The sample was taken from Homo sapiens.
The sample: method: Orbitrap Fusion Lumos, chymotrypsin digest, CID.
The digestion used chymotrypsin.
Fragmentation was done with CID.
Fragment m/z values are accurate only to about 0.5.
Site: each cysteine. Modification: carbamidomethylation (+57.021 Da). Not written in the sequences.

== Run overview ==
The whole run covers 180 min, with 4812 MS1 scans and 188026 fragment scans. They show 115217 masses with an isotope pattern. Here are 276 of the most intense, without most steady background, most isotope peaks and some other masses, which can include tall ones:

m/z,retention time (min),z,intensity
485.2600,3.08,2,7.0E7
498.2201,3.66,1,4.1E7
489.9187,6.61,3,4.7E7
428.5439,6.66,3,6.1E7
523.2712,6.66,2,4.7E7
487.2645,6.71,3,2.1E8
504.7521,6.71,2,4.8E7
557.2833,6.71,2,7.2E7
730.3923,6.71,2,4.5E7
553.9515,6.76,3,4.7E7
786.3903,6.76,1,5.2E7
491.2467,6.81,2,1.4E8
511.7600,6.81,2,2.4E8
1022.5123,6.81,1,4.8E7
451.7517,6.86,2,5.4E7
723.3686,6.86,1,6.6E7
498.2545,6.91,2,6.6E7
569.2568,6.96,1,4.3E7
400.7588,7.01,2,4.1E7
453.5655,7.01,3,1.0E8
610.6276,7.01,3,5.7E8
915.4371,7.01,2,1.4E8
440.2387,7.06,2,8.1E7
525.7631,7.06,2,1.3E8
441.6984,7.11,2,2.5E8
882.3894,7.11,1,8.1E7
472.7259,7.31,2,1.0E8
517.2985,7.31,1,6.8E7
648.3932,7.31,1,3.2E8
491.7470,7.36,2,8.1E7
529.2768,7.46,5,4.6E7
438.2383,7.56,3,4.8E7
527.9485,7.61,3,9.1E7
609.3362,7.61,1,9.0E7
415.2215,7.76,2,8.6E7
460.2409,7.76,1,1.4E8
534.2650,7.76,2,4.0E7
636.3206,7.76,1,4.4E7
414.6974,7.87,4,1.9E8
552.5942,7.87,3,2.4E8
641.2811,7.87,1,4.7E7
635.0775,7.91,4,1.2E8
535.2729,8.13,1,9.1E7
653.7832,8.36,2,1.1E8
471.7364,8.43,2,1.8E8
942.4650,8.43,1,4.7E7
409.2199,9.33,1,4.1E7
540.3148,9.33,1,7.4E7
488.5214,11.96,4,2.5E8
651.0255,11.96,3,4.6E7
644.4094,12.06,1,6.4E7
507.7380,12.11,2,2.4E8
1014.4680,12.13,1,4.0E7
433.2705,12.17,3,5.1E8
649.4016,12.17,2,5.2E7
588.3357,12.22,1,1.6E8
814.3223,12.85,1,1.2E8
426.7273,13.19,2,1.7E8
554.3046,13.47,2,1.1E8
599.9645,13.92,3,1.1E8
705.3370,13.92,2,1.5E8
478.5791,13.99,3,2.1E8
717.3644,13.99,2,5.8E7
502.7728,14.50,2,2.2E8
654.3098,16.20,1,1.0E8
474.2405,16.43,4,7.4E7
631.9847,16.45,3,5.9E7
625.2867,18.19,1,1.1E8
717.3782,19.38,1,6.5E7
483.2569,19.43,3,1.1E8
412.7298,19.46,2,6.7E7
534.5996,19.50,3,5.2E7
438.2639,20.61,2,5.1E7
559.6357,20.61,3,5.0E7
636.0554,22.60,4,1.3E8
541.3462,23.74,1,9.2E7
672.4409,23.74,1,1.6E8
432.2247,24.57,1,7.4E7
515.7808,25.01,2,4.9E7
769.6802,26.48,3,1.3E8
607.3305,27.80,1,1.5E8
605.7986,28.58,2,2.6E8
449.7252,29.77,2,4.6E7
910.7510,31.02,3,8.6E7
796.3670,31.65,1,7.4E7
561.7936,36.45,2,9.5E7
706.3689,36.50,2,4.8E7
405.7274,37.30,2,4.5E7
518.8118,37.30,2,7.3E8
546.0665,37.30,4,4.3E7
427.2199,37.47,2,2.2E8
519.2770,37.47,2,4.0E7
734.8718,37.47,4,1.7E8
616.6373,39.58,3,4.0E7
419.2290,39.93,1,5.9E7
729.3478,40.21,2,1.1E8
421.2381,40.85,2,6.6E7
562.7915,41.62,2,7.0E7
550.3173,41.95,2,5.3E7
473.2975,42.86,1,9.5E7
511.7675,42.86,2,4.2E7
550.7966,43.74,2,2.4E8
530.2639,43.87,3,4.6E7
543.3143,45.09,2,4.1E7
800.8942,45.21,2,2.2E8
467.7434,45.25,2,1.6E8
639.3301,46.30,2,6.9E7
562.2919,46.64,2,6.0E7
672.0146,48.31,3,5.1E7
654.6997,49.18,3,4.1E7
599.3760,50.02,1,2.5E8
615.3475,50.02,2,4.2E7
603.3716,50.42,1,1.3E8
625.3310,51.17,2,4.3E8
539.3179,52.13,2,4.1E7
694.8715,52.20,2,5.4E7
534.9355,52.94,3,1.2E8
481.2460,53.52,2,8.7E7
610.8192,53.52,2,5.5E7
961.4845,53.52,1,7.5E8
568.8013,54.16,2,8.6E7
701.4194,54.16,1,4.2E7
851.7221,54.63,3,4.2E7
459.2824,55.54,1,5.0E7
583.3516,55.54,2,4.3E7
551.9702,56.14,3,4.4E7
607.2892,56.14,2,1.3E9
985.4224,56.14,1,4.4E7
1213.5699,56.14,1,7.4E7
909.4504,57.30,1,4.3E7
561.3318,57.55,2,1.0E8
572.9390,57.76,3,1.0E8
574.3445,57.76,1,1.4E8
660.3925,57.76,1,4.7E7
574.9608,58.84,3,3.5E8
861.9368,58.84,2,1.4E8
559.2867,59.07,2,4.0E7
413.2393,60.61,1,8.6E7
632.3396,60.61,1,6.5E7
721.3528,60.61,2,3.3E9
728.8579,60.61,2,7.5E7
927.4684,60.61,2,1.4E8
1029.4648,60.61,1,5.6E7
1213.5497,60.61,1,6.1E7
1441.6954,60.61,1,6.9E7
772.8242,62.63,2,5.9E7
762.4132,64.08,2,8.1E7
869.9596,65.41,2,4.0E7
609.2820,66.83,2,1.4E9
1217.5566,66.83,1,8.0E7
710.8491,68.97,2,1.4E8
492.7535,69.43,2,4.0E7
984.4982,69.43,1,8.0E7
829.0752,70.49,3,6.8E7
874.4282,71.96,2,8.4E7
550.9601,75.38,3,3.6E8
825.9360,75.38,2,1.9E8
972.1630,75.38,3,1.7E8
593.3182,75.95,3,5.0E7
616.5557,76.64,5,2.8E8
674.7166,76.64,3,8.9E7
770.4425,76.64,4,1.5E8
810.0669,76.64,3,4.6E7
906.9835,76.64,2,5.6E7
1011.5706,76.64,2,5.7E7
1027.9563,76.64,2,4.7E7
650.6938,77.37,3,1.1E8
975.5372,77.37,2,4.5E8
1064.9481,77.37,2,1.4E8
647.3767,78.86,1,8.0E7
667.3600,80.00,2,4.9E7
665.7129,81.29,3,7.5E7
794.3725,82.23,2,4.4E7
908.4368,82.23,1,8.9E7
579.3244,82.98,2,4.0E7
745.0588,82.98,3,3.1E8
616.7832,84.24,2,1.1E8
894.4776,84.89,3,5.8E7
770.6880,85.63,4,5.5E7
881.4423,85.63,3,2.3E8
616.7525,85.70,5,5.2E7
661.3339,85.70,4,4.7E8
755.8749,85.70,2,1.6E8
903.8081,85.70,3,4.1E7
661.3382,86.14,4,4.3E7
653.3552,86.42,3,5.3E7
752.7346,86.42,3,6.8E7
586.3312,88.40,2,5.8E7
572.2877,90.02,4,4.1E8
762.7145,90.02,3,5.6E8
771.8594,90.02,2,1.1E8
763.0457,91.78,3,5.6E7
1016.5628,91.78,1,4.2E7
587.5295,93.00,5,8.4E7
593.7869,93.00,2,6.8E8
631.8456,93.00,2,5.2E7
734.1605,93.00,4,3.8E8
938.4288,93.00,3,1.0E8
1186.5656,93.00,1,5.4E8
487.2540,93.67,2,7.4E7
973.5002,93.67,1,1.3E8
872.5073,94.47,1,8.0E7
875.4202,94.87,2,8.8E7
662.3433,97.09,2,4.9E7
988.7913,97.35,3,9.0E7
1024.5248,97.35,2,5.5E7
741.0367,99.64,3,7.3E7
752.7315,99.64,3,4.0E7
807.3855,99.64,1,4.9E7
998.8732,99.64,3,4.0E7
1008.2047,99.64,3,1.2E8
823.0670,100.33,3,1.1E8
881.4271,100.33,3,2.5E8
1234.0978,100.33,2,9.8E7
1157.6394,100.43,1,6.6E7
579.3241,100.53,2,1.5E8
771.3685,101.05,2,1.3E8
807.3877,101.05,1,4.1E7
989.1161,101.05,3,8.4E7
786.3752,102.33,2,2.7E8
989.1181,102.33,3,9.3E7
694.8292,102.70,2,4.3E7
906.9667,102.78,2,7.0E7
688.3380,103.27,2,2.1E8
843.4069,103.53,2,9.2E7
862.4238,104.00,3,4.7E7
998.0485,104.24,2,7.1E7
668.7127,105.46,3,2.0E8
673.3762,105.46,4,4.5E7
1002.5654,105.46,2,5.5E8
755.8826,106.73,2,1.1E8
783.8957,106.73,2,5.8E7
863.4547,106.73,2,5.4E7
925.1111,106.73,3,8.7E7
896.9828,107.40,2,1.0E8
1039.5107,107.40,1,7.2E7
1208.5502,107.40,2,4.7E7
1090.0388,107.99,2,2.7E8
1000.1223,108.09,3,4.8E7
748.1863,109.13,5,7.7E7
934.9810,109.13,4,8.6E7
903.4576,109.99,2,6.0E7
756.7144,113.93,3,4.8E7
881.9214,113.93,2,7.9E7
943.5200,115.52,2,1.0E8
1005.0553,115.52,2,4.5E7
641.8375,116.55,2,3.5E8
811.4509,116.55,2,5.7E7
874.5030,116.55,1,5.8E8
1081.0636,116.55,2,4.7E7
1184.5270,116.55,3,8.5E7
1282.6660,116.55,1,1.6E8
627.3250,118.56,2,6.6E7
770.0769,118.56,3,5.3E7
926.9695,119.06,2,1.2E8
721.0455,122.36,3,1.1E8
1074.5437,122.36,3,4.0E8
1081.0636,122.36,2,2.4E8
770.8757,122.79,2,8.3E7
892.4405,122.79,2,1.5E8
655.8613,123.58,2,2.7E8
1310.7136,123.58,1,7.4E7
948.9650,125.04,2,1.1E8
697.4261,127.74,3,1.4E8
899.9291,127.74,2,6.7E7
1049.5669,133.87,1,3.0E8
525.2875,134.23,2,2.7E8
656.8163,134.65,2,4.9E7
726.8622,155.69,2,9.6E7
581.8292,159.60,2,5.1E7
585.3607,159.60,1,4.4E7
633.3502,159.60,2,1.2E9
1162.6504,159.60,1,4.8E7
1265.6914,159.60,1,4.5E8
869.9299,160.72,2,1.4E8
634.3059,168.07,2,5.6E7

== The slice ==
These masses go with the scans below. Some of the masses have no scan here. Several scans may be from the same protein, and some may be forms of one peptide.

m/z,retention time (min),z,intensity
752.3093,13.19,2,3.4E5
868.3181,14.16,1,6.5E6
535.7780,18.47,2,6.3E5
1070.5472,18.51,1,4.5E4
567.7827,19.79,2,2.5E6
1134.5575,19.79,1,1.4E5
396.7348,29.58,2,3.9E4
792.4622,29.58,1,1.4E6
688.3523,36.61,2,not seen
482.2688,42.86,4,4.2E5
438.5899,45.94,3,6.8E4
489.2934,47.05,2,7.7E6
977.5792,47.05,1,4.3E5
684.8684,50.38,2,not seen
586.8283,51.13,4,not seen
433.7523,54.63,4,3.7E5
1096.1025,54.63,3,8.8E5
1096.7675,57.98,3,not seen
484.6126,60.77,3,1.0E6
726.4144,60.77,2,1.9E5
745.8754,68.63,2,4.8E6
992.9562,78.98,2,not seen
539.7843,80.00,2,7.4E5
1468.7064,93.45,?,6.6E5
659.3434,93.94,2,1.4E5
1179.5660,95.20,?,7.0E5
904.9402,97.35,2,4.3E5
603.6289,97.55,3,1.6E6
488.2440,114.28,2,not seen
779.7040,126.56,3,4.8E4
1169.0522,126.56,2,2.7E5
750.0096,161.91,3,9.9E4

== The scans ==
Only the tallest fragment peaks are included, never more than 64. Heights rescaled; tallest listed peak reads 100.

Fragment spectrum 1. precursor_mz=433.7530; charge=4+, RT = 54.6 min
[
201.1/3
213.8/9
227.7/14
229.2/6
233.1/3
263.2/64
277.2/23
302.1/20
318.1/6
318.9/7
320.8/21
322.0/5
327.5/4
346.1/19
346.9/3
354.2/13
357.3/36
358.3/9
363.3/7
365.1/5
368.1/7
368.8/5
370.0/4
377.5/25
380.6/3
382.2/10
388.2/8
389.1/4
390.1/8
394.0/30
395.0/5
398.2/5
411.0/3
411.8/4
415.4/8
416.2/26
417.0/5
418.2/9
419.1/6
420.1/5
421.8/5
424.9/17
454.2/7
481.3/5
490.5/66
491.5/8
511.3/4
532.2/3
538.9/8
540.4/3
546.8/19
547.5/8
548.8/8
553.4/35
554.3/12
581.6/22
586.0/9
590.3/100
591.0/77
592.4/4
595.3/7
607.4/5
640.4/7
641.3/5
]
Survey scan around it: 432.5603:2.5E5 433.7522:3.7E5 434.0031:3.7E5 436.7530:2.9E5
Best candidate: SRLPVSLSEGRLRVY
How sure: 99%
Could also be: nothing close
Protein: IgGFc-binding protein (FCGBP, Q9Y6R7)
What each peak is:
590.3,y10^2+
490.5,y8^2+
263.2,y2-H2O
357.3,b3
553.4,b5
377.5,b7^2+
277.2,b5^2+
320.8,b6^2+
546.8,y9^2+
227.7,b4^2+
554.3,b5 isotope
382.2,y6^2+
358.3,b3 isotope
640.4,b6
454.2,b4

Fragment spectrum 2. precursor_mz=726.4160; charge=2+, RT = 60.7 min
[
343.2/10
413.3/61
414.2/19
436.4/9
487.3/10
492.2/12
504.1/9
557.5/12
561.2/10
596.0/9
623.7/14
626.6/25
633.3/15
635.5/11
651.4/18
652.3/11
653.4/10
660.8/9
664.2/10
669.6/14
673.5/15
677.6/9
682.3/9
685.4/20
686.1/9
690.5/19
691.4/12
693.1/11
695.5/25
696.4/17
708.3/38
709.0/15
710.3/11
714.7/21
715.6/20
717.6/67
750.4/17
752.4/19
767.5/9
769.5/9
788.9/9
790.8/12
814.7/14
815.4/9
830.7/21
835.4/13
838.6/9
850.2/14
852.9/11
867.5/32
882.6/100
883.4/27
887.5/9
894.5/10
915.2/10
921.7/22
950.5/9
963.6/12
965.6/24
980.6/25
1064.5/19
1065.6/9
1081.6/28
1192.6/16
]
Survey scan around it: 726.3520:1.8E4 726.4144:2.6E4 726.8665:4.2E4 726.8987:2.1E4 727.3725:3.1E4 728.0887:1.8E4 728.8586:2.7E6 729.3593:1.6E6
Best candidate: ISGLTIDGHAVGAKL
How sure: 99%
Could also be: nothing close
Protein: IgGFc-binding protein (FCGBP, Q9Y6R7)
What each peak is:
717.6,prec-H2O^2+
867.5,y9
1081.6,y11
980.6,y10
626.6,y13^2+
695.5,y7
965.6,b10
752.4,y8
1064.5,b11
1192.6,b13
487.3,y5
343.2,a4
894.5,b9
1065.6,b11 isotope

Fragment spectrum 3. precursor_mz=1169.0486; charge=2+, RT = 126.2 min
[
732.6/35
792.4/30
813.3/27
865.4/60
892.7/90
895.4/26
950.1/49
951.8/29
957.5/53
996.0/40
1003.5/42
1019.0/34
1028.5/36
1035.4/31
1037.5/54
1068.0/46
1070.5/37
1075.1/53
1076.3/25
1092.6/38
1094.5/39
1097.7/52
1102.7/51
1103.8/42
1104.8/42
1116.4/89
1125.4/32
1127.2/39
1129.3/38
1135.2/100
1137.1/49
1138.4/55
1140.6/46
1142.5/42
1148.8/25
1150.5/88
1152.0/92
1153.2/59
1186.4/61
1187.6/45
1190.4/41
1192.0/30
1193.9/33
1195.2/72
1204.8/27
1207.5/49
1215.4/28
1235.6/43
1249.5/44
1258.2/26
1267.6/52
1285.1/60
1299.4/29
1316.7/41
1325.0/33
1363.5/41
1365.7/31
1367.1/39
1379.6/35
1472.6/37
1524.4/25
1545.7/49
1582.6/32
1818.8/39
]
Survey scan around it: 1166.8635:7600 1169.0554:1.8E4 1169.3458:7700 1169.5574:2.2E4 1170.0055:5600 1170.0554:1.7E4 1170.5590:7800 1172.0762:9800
Best candidate: SYAEVELGTADMIHTAEATTNL
How sure: 90%
Could also be: nothing close
Protein: IgGFc-binding protein (FCGBP, Q9Y6R7)
What each peak is:
957.5,y9
1267.6,b12
1545.7,y15
1003.5,b10-H2O
1316.7,y12
1818.8,b17
1070.5,y10
792.4,b7
1299.4,y12-NH3

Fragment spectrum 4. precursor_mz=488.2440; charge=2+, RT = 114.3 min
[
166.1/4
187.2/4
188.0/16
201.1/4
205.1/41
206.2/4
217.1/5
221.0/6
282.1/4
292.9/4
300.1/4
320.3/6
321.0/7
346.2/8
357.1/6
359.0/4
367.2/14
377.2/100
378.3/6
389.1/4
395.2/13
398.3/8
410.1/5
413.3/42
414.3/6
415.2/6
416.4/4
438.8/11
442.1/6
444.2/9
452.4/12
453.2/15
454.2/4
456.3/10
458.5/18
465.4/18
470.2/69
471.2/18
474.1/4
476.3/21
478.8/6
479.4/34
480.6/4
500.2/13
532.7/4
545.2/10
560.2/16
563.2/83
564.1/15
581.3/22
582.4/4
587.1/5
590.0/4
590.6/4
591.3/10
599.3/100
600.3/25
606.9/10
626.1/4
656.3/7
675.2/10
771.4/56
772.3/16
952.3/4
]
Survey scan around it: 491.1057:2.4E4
Best candidate: ELGISVGDW
How sure: 99%
Could also be: nothing close
Protein: IgGFc-binding protein (FCGBP, Q9Y6R7)
What each peak is:
599.3,b6
377.2,y3
563.2,y5
771.4,b8
413.3,b4
205.1,y1
479.4,prec-H2O^2+
600.3,b6 isotope
581.3,b6-H2O
476.3,y4
772.3,b8 isotope
188.0,y1-NH3
564.1,y5 isotope
395.2,b4-H2O
500.2,b5
545.2,y5-H2O
656.3,b7
378.3,y3 isotope
414.3,b4 isotope
300.1,b3
187.2,y1-H2O
582.4,b6-H2O isotope
282.1,b3-H2O

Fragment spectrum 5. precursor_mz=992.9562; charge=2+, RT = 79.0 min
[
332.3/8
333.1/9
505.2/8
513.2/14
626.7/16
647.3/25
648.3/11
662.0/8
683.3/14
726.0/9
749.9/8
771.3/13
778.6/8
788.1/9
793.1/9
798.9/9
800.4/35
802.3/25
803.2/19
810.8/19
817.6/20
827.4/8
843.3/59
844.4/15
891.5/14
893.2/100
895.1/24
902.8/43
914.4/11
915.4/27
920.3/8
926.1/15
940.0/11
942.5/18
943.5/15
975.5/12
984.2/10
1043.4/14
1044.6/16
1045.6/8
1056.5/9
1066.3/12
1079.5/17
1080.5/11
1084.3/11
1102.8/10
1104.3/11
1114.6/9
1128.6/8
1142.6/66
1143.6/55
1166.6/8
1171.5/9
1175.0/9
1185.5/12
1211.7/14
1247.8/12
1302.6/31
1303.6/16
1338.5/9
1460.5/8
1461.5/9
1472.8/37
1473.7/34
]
Best candidate: SLPARFQDQVCGLCGNY
How sure: 99%
Could also be: nothing close
Protein: IgGFc-binding protein (FCGBP, Q9Y6R7)
What each peak is:
893.2,y15^2+
1142.6,b10
843.3,y7
1143.6,b10 isotope
1472.8,b13
800.4,b7
1473.7,b13 isotope
1302.6,b11
915.4,b8
942.5,y8
1303.6,b11 isotope
844.4,y7 isotope
683.3,y6
513.2,y4
1043.4,b9
1185.5,y10
984.2,prec-H2O^2+
1114.6,a10
1461.5,y12 isotope
1460.5,y12

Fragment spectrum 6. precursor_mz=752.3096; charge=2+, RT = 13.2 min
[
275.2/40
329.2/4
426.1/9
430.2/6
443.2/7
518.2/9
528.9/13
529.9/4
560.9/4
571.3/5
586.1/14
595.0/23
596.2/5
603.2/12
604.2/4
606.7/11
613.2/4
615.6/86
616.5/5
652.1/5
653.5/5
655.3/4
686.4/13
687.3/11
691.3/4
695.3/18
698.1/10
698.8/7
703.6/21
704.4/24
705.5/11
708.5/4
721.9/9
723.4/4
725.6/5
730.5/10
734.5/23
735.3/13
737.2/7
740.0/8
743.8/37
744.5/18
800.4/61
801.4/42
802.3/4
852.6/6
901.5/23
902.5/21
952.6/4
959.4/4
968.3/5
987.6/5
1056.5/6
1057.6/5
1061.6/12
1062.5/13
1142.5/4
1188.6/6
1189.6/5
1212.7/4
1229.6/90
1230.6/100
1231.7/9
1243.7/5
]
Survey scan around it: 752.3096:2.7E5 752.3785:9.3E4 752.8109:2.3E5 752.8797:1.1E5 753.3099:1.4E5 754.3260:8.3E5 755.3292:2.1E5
Best candidate: NCPACTPGQAQHY
How sure: 99%
Could also be: nothing close
Protein: IgGFc-binding protein (FCGBP, Q9Y6R7)
What each peak is:
1229.6,y11
615.6,y11^2+
800.4,y7
275.2,b2
704.4,b6
901.5,y8
695.3,y12^2+
686.4,b6-H2O or y6-NH3
1061.6,y9
603.2,b5
705.5,b6 isotope
426.1,b4-NH3
518.2,y4
443.2,b4
430.2,y3-NH3
604.2,b5 isotope
1212.7,y11-NH3

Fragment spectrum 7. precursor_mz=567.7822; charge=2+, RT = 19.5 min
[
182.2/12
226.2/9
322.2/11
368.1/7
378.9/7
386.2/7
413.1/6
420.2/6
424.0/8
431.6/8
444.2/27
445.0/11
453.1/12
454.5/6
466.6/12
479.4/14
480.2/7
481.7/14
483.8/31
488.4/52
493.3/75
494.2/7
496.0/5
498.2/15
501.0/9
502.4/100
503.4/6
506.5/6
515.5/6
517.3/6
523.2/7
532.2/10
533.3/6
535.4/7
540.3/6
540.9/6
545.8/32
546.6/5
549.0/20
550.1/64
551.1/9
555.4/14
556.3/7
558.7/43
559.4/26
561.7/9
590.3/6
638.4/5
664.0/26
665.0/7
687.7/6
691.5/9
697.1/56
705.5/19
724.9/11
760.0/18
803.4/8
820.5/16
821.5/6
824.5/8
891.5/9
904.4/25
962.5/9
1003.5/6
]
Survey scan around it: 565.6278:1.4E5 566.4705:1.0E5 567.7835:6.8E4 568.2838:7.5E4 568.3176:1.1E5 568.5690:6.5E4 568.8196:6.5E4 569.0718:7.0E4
Best candidate: ATAADCGRTVL
How sure: 99%
Could also be: nothing close
Protein: IgGFc-binding protein (FCGBP, Q9Y6R7)
What each peak is:
502.4,b10^2+
488.4,y4
558.7,prec-H2O^2+
904.4,b9
705.5,y6
820.5,y7
481.7,y9^2+
226.2,b3-H2O
962.5,y9
891.5,y8
590.3,b6
821.5,y7 isotope
1003.5,b10

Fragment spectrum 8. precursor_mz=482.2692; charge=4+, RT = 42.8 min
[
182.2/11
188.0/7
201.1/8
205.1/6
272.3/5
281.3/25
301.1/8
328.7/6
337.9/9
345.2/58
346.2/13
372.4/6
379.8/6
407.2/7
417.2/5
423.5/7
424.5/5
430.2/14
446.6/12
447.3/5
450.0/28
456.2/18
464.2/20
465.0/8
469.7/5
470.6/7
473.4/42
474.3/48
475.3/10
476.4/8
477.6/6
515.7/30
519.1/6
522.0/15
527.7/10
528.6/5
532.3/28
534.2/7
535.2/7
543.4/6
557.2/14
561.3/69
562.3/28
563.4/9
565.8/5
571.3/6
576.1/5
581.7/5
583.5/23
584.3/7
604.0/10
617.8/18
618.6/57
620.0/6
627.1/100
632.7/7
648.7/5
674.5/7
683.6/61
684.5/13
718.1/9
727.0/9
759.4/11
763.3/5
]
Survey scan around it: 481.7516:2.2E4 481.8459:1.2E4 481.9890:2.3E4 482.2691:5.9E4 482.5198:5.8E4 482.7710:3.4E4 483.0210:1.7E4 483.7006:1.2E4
Best candidate: VDNQRSRLPVSLSEGRL
How sure: 99%
Could also be: nothing close
Protein: IgGFc-binding protein (FCGBP, Q9Y6R7)
What each peak is:
627.1,b11^2+
561.3,y5
683.6,b12^2+
345.2,y3
474.3,y4
562.3,y5 isotope
281.3,y5^2+
583.5,b10^2+
617.8,b11-H2O^2+
456.2,y4-H2O or b12^3+
475.3,y4 isotope
337.9,y6^2+
718.1,b13-H2O^2+
301.1,a3
543.4,y5-H2O

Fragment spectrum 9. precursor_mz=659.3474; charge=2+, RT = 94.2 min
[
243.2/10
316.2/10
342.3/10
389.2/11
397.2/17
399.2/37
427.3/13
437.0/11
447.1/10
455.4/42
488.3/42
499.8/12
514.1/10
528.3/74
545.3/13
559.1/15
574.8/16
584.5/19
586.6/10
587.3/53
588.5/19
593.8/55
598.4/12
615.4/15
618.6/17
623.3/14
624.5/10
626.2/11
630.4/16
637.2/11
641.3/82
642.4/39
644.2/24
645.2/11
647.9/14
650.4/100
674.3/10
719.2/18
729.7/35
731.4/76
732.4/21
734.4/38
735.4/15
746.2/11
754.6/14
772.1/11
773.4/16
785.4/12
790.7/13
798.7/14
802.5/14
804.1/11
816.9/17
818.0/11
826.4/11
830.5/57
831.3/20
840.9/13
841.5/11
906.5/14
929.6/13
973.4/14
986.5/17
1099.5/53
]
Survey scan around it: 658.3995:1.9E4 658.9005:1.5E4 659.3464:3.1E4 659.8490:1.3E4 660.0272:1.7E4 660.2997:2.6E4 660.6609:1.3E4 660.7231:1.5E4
Best candidate: DLCVVGGERLSL
How sure: 99%
Could also be: nothing close
Protein: IgGFc-binding protein (FCGBP, Q9Y6R7)
What each peak is:
650.4,prec-H2O^2+
731.4,y7
830.5,y8
593.8,b11^2+
1099.5,b10
587.3,b5
488.3,b4 or y4
644.2,b6
732.4,y7 isotope
831.3,y8 isotope
986.5,b9
545.3,y10^2+
929.6,y9
389.2,b3
645.2,b6 isotope
674.3,y6

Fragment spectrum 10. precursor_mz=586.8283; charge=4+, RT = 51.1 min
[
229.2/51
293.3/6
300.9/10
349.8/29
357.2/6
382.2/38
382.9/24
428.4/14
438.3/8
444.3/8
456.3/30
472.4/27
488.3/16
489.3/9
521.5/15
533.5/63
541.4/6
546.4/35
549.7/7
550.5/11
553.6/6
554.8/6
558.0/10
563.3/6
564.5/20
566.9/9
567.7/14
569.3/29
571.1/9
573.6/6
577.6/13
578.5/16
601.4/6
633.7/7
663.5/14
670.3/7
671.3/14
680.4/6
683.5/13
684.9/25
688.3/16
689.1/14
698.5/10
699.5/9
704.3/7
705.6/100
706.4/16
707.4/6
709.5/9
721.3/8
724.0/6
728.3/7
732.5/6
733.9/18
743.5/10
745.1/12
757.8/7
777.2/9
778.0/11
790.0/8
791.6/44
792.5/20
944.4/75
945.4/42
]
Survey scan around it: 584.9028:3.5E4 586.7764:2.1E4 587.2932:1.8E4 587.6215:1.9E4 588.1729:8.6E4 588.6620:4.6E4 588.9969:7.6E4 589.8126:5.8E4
Best candidate: VDNQRSRLPVSLSEGRLRVY
How sure: 99%
Could also be: nothing close
Protein: IgGFc-binding protein (FCGBP, Q9Y6R7)
What each peak is:
944.4,y16^2+
229.2,b4^2+
791.6,b14^2+
382.2,y6^2+
456.3,b12^3+
688.3,y12^2+ or y5-H2O
683.5,b12^2+
745.1,y13^2+
550.5,y4

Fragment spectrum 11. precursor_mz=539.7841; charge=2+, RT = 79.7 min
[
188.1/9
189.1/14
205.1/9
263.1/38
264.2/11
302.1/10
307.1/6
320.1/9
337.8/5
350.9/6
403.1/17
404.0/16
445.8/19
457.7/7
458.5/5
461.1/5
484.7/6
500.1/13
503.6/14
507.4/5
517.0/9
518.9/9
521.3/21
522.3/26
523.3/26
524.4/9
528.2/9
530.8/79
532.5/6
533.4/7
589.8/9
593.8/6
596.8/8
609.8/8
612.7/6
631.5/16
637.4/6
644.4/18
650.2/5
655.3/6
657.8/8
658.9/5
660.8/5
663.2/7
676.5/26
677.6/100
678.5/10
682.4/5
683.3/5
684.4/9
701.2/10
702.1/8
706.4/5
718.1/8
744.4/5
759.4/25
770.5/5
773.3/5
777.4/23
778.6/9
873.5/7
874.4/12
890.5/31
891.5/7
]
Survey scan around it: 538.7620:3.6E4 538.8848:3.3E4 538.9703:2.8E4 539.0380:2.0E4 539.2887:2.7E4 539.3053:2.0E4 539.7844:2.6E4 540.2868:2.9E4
Best candidate: GMLTKLDGPF
How sure: 99%
Could also be: nothing close
Protein: IgGFc-binding protein (FCGBP, Q9Y6R7)
What each peak is:
530.8,prec-H2O^2+
263.1,y2
890.5,y8
676.5,y6
759.4,b7
777.4,y7
445.8,y8^2+
644.4,b6
403.1,b4
189.1,b2
302.1,b3
778.6,y7 isotope
320.1,y3
891.5,y8 isotope
873.5,y8-NH3

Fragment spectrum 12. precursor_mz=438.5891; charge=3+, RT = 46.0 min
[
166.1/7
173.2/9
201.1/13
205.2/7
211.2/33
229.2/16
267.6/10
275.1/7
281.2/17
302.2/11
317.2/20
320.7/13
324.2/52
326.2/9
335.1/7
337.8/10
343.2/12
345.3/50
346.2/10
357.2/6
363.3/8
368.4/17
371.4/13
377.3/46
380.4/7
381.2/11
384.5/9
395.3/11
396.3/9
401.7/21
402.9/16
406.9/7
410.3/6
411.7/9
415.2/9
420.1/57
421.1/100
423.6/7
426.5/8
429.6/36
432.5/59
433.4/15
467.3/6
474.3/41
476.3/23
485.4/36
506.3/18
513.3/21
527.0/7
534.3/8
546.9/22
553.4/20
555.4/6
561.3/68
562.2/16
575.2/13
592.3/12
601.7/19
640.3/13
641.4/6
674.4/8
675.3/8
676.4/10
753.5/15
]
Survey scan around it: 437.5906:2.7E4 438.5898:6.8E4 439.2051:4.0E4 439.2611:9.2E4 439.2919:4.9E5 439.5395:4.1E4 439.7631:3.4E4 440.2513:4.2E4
Against scan 1, this peptide measures about 418.24 Da lighter. Recurring here: that scan's b3, b5, b6, b6^2+ and b7^2+. Moved by the same mass, divided by the ion's charge: that scan's y9^2+ to 337.8 (y6^2+ here), y10^2+ to 381.2 (y7^2+ here).
Best candidate: SRLPVSLSEGRL
How sure: 99%
Could also be: nothing close
Protein: IgGFc-binding protein (FCGBP, Q9Y6R7)
What each peak is:
421.1,b8^2+
561.3,y5
432.5,prec-H2O^3+
345.3,y3
377.3,b7^2+
474.3,y4
485.4,b9^2+
553.4,b5
368.4,b7-H2O^2+
562.2,y5 isotope
753.5,b7
320.7,b6^2+
640.3,b6
381.2,y7^2+
337.8,y6^2+
674.4,y6
641.4,b6 isotope
357.2,b3

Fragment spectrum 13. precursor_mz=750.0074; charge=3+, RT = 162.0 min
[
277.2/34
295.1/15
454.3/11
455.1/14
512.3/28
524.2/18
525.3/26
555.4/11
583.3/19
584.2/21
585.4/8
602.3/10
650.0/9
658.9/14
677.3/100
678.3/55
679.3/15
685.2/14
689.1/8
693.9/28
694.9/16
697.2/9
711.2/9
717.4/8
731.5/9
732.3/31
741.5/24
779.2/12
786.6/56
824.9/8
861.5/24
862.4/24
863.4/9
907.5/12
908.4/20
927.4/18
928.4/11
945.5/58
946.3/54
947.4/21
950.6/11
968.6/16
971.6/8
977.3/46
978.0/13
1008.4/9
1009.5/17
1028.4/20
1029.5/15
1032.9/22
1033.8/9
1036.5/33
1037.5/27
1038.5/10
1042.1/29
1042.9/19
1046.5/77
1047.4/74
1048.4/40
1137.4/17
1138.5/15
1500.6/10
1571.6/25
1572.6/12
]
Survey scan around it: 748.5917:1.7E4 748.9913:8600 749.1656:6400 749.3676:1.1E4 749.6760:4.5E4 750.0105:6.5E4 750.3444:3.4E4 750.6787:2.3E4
Best candidate: N(+0.98)GDPADDFLTPDGALAPDAVEF
How sure: 75%
Could also be: NGDPADDFLTPDGALAPDAVEF as its M+1 isotope [15%]
The extra dalton could be deamidation or an isotope peak.
Protein: IgGFc-binding protein (FCGBP, Q9Y6R7)
What each peak is under the best match:
677.3,y6
786.6,b16^2+
678.3,y6 isotope
977.3,b20^2+
1042.1,b21^2+
1571.6,b16
861.5,y8
1032.9,b21-H2O^2+
968.6,b20-H2O^2+
295.1,y2
658.9,b13^2+
1572.6,b16 isotope
1500.6,b15
650.0,b13-H2O^2+

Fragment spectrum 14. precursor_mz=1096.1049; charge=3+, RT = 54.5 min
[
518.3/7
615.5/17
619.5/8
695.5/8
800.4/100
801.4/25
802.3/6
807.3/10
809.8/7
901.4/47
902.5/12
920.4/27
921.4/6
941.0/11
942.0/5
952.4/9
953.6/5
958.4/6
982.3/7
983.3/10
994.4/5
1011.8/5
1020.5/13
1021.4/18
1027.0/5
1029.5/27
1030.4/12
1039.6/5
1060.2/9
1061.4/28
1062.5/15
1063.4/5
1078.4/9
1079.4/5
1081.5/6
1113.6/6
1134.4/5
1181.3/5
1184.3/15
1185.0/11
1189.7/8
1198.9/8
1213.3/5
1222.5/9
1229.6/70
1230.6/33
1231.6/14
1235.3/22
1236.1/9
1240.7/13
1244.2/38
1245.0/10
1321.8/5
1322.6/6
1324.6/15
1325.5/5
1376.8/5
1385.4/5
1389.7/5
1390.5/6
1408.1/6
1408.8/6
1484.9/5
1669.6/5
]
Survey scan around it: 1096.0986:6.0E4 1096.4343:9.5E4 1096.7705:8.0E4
Relative to scan 6, this peptide measures about 1782.69 Da heavier. The peaks in common include that scan's y4, y7, y8, y9, y11, y11^2+ and y12^2+.
Best candidate: KLDDGDYLCEDGCQNNCPACTPGQAQHY
How sure: 99%
Could also be: nothing close
Protein: IgGFc-binding protein (FCGBP, Q9Y6R7)
What each peak is:
800.4,y7
1229.6,y11
901.4,y8
1244.2,b21^2+
1230.6,y11 isotope
1061.4,y9
1029.5,b17^2+
920.4,b8
801.4,y7 isotope
615.5,y11^2+
1324.6,b11
1240.7,y21^2+
1020.5,b17-H2O^2+
807.3,b7
695.5,y12^2+
518.3,y4
1408.1,y24^2+
1390.5,y12 isotope
921.4,b8 isotope
1113.6,b19^2+
1389.7,y12
1669.6,b14
1039.6,y18^2+
1325.5,b11 isotope
1484.9,b26^2+

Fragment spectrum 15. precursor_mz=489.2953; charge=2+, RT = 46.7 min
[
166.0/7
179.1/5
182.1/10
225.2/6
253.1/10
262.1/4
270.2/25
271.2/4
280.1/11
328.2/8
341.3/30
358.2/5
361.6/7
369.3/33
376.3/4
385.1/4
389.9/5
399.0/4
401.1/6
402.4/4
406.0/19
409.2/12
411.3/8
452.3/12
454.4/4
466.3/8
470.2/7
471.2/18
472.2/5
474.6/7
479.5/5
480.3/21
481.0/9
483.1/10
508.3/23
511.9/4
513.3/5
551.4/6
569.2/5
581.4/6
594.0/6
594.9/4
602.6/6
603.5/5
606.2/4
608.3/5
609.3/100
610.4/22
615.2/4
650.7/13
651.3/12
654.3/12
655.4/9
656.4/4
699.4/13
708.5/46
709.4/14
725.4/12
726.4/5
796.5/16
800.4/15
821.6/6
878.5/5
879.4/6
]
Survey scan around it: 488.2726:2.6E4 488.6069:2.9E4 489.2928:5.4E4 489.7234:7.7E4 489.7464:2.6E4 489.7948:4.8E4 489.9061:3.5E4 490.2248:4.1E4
Best candidate: VGLVTVRAY
How sure: 99%
Could also be: nothing close
Protein: IgGFc-binding protein (FCGBP, Q9Y6R7)
What each peak is:
609.3,y5
708.5,y6
369.3,b4
341.3,a4
270.2,b3
508.3,y4
610.4,y5 isotope
480.3,prec-H2O^2+
796.5,b8
709.4,y6 isotope
409.2,y3
452.3,b5-H2O
725.4,b7
182.1,y1
253.1,y2
411.3,y7^2+
470.2,b5
821.6,y7
551.4,b6-H2O
878.5,y8
726.4,b7 isotope

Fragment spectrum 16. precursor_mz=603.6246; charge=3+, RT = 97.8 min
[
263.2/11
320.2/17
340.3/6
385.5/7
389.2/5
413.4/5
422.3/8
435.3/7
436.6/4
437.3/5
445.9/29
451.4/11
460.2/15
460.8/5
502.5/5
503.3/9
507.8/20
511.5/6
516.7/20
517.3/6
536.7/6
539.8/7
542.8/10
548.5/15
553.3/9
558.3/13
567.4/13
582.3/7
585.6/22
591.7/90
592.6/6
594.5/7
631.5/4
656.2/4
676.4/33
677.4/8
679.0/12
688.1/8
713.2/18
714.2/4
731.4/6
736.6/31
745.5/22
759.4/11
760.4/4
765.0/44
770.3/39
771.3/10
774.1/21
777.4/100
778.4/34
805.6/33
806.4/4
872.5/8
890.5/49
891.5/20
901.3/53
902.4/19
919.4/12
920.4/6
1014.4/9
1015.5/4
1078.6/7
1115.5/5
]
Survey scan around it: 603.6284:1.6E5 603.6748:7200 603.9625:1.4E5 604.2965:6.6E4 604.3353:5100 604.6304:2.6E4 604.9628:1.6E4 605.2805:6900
Against scan 11, this peptide measures about 730.30 Da heavier. The peaks in common include scan 11's y2, y3, y6, y7, y8 and y8^2+. Shifted by that mass: scan 11's b2 to 919.4 (b8 here).
Best candidate: EGDRLCGMLTKLDGPF
How sure: 90%
Could also be: nothing close
Protein: IgGFc-binding protein (FCGBP, Q9Y6R7)
What each peak is:
777.4,y7
901.3,b8-H2O
890.5,y8
765.0,b14-H2O^2+
770.3,b7-H2O
778.4,y7 isotope
676.4,y6
736.6,b13-H2O^2+
445.9,y8^2+
745.5,b13^2+ or y13-H2O^2+
774.1,b14^2+
507.8,b9-H2O^2+
516.7,b9^2+
891.5,y8 isotope
902.4,b8-H2O isotope
713.2,b6-H2O
320.2,y3
460.2,b8^2+
558.3,b10-H2O^2+
567.4,b10^2+
919.4,b8
679.0,b12-H2O^2+
451.4,b8-H2O^2+
263.2,y2
759.4,y7-H2O
553.3,b5-H2O
1014.4,b9-H2O
688.1,b12^2+
677.4,y6 isotope
872.5,y8-H2O
539.8,y10^2+
435.3,y4
1078.6,y10
511.5,y9^2+
731.4,b6
920.4,b8 isotope
1115.5,b10-H2O
389.2,y7^2+
1015.5,b9-H2O isotope
631.5,b11^2+

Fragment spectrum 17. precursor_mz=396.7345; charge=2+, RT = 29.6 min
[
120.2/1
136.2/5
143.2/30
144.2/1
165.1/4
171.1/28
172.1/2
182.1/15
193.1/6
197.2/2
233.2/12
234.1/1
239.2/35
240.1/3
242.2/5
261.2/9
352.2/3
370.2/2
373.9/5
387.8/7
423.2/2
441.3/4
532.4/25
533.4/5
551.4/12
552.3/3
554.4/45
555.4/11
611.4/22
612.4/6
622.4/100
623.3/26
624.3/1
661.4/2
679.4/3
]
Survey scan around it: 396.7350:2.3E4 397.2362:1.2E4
Best candidate: GLAKAIGY
How sure: 99%
Could also be: nothing close
Protein: IgGFc-binding protein (FCGBP, Q9Y6R7)
What each peak is:
622.4,y6
554.4,b6
239.2,y2
143.2,a2
171.1,b2
623.3,y6 isotope
611.4,b7
182.1,y1
551.4,y5
555.4,b6 isotope
387.8,prec-H2O^2+
612.4,b7 isotope
242.2,b3
136.2,imm(Y)
165.1,y1-NH3
441.3,b5
552.3,y5 isotope
370.2,b4

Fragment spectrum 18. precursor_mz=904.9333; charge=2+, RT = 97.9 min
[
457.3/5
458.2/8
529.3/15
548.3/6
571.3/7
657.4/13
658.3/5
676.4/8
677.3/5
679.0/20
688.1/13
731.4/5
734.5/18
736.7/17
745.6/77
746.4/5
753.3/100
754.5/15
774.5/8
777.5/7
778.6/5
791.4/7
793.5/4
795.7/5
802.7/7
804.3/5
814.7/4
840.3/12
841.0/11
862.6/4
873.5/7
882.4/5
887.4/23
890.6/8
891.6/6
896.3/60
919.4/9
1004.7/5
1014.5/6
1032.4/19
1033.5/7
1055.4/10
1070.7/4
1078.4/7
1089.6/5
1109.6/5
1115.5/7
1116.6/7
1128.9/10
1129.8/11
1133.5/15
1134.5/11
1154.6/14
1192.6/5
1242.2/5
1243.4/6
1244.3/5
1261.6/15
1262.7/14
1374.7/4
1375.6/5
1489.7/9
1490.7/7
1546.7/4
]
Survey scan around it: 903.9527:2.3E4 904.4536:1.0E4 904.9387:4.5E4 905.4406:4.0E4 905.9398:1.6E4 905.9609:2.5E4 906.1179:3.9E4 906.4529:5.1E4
Same neutral mass as scan 16, at another charge and at about the same time. The peaks in common include that scan's b6, b8, b12^2+, y6, y7 and y8.
Best candidate: EGDRLCGMLTKLDGPF
How sure: 90%
Could also be: nothing close
Protein: IgGFc-binding protein (FCGBP, Q9Y6R7)
What each peak is:
745.6,b13^2+ or y13-H2O^2+
896.3,prec-H2O^2+
1032.4,b9
1261.6,b11
1133.5,b10
1262.7,b11 isotope
688.1,b12^2+
1134.5,b10 isotope
919.4,b8
1489.7,b13
676.4,y6
890.6,y8
458.2,b4
1033.5,b9 isotope
1115.5,b10-H2O
777.5,y7
873.5,y8-NH3
571.3,b5
1014.5,b9-H2O
891.6,y8 isotope
548.3,y5
731.4,b6
677.3,y6 isotope
1374.7,b12
1546.7,b14

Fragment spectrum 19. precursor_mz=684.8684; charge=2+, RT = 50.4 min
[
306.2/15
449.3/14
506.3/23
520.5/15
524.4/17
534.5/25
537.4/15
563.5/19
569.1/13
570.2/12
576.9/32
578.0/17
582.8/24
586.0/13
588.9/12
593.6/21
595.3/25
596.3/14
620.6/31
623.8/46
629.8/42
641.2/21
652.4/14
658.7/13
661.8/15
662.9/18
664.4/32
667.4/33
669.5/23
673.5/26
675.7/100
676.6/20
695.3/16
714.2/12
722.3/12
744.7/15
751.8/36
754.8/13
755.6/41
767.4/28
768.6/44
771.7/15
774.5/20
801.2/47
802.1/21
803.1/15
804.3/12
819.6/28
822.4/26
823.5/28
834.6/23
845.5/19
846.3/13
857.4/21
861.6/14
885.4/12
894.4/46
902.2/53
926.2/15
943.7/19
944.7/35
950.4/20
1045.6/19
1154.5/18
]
Best candidate: TIDGHAVGAKLTW
How sure: 99%
Could also be: nothing close
Protein: IgGFc-binding protein (FCGBP, Q9Y6R7)
What each peak is:
822.4,b9
595.3,b6
506.3,b5-H2O
774.5,y7
950.4,b10
845.5,y8
524.4,b5
306.2,y2
520.5,y10^2+
846.3,y8 isotope

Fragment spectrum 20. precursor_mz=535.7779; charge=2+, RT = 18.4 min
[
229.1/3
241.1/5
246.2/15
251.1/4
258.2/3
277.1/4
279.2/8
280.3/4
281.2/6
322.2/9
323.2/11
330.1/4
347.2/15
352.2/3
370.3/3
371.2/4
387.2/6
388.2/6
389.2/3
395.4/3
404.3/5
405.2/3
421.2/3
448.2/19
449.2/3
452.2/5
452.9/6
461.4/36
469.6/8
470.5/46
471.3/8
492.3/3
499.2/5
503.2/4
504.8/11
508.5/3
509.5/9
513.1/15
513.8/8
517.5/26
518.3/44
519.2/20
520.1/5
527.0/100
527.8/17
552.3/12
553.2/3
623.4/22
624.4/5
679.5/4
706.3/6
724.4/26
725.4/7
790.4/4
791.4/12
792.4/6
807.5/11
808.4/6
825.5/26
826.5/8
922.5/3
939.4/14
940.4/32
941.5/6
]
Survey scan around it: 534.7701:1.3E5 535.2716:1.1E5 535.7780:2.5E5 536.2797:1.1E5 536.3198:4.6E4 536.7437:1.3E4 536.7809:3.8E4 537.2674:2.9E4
Best candidate: IHTAEATTNL
How sure: 99%
Could also be: nothing close
Protein: IgGFc-binding protein (FCGBP, Q9Y6R7)
What each peak is:
527.0,prec-H2O^2+
470.5,b9^2+ or y9-H2O^2+
940.4,y9-NH3
724.4,b7
825.5,b8
623.4,b6
519.2,y5
448.2,y4
347.2,y3
246.2,y2
939.4,b9
552.3,b5
807.5,b8-H2O
826.5,b8 isotope
725.4,b7 isotope
706.3,b7-H2O
941.5,y9-NH3 isotope
808.4,b8-H2O isotope
520.1,y5 isotope
624.4,b6 isotope
330.1,y3-NH3
251.1,b2
553.2,b5 isotope
449.2,y4 isotope
922.5,b9-NH3
229.1,y2-NH3
352.2,b3

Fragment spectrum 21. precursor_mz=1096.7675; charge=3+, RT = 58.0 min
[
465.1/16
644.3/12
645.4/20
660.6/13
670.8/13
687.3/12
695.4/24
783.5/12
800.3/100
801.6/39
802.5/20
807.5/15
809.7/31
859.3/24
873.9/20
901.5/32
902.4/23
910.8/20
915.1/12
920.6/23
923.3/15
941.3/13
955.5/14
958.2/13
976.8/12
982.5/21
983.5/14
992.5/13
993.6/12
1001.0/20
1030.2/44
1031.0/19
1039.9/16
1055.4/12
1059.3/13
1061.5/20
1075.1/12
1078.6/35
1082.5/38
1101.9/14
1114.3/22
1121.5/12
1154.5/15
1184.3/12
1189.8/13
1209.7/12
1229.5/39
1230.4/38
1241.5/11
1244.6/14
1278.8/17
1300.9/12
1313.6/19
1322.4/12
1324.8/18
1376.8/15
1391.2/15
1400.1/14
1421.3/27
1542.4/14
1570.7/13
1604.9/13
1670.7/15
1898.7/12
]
Best candidate: KLDDGDYLCEDGCQNN(+0.98)CPACTPGQAQHY as its M+1 isotope
How sure: 60%
Could also be: KLDDGDYLCEDGCQ(+0.98)NNCPACTPGQAQHY as its M+1 isotope [30%]
Protein: IgGFc-binding protein (FCGBP, Q9Y6R7)
What each peak is under the best match:
800.3,y7
1030.2,b17^2+
1229.5,y11
1230.4,y11 isotope
1078.6,b18^2+
901.5,y8
809.7,y14^2+
1421.3,b25^2+
695.4,y12^2+
902.4,y8 isotope
920.6,b8
982.5,y17^2+
873.9,y15^2+
1061.5,y9
1039.9,y18^2+
807.5,b7
1244.6,b21^2+
1209.7,b10
644.3,b6
1898.7,b16
1322.4,y22^2+

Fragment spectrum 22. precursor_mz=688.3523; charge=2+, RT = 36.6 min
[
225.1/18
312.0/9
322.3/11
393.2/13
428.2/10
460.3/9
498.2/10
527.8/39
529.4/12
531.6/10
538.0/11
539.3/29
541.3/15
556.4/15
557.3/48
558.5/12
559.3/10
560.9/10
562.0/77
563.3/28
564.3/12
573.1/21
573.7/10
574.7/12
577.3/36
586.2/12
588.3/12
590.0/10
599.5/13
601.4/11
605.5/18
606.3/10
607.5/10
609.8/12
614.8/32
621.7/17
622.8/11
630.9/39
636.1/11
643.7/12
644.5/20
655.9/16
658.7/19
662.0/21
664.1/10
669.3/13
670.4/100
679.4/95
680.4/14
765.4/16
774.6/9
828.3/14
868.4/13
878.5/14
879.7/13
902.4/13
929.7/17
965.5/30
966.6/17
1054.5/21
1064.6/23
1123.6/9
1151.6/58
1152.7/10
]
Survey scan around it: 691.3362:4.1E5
Best candidate: SHSVSLTRGEVGF
How sure: 99%
Could also be: nothing close
Protein: IgGFc-binding protein (FCGBP, Q9Y6R7)
What each peak is:
679.4,prec-H2O^2+
1151.6,y11
527.8,b10^2+
577.3,b11^2+
965.5,y9
1064.6,y10
1054.5,b10
225.1,b2
966.6,y9 isotope
765.4,y7
878.5,y8
868.4,b8
393.2,b4-H2O
322.3,y3
1152.7,y11 isotope
498.2,b5
312.0,b3

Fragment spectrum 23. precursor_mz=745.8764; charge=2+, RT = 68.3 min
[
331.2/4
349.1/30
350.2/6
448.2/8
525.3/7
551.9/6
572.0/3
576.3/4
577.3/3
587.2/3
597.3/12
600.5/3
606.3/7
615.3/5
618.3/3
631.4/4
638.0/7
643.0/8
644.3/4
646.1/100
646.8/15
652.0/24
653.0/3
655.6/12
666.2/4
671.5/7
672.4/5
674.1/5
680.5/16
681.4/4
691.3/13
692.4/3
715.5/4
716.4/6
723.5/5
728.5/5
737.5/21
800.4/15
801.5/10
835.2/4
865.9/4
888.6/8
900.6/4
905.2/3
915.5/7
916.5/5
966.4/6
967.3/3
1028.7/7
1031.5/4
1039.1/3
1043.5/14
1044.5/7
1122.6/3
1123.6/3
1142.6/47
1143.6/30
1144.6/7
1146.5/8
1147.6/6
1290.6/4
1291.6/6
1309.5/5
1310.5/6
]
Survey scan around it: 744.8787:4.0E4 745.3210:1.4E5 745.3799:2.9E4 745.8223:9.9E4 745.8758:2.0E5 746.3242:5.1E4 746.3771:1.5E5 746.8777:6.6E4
Against scan 5, the neutral mass is about 494.16 Da lighter. The peaks in common include scan 5's b7, b8, b9 and b10. Moved by the same mass, divided by the ion's charge: that scan's y7 to 349.1 (y3 here), y8 to 448.2 (y4 here), y10 to 691.3 (y6 here), y12 to 966.4 (y8 here), y15^2+ to 646.1 (y11^2+ here).
Best candidate: SLPARFQDQVCGL
How sure: 99%
Could also be: nothing close
Protein: IgGFc-binding protein (FCGBP, Q9Y6R7)
What each peak is:
646.1,y11^2+
1142.6,b10
1143.6,b10 isotope
349.1,y3
652.0,b11^2+
680.5,b12^2+
800.4,b7
1043.5,b9
691.3,y6
597.3,y10^2+
448.2,y4
525.3,b5
1044.5,b9 isotope
915.5,b8
350.2,y3 isotope
966.4,y8
916.5,b8 isotope
576.3,y5
1290.6,y11
331.2,y3-H2O
692.4,y6 isotope
967.3,y8 isotope
1122.6,y9

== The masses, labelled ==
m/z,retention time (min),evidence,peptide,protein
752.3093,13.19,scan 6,NCPACTPGQAQHY,FCGBP
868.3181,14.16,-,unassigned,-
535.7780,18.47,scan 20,IHTAEATTNL,FCGBP
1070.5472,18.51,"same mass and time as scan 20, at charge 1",IHTAEATTNL,FCGBP
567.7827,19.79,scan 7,ATAADCGRTVL,FCGBP
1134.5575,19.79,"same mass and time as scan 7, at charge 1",ATAADCGRTVL,FCGBP
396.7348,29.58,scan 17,GLAKAIGY,FCGBP
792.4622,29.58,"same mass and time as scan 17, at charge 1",GLAKAIGY,FCGBP
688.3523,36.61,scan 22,SHSVSLTRGEVGF,FCGBP
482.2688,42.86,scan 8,VDNQRSRLPVSLSEGRL,FCGBP
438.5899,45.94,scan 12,SRLPVSLSEGRL,FCGBP
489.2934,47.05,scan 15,VGLVTVRAY,FCGBP
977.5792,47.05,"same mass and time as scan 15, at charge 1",VGLVTVRAY,FCGBP
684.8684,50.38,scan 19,TIDGHAVGAKLTW,FCGBP
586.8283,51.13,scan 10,VDNQRSRLPVSLSEGRLRVY,FCGBP
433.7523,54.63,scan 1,SRLPVSLSEGRLRVY,FCGBP
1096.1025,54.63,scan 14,KLDDGDYLCEDGCQNNCPACTPGQAQHY,FCGBP
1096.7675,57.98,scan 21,KLDDGDYLCEDGCQNN(+0.98)CPACTPGQAQHY as its M+1 isotope (uncertain),FCGBP
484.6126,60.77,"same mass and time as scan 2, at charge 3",ISGLTIDGHAVGAKL,FCGBP
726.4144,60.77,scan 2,ISGLTIDGHAVGAKL,FCGBP
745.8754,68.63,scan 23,SLPARFQDQVCGL,FCGBP
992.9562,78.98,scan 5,SLPARFQDQVCGLCGNY,FCGBP
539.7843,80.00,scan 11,GMLTKLDGPF,FCGBP
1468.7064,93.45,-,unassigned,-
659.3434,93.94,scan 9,DLCVVGGERLSL,FCGBP
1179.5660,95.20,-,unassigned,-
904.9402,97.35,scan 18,EGDRLCGMLTKLDGPF,FCGBP
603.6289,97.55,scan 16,EGDRLCGMLTKLDGPF,FCGBP
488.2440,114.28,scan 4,ELGISVGDW,FCGBP
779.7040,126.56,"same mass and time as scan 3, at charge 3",SYAEVELGTADMIHTAEATTNL,FCGBP
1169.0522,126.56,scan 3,SYAEVELGTADMIHTAEATTNL,FCGBP
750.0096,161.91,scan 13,N(+0.98)GDPADDFLTPDGALAPDAVEF (uncertain),FCGBP

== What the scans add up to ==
- Scans 1, 2, 3, 4, 5, 6, 7, 8, 9, 10, 11, 12, 13, 14, 15, 16, 17, 18, 19, 20, 21, 22 and 23: 21 peptides of IgGFc-binding protein (FCGBP, Q9Y6R7). These scans cover residues 367-383, 392-413, 419-437, 528-549, 552-571, 598-636, 641-684, 703-714 and 727-735 of its 5405 residues.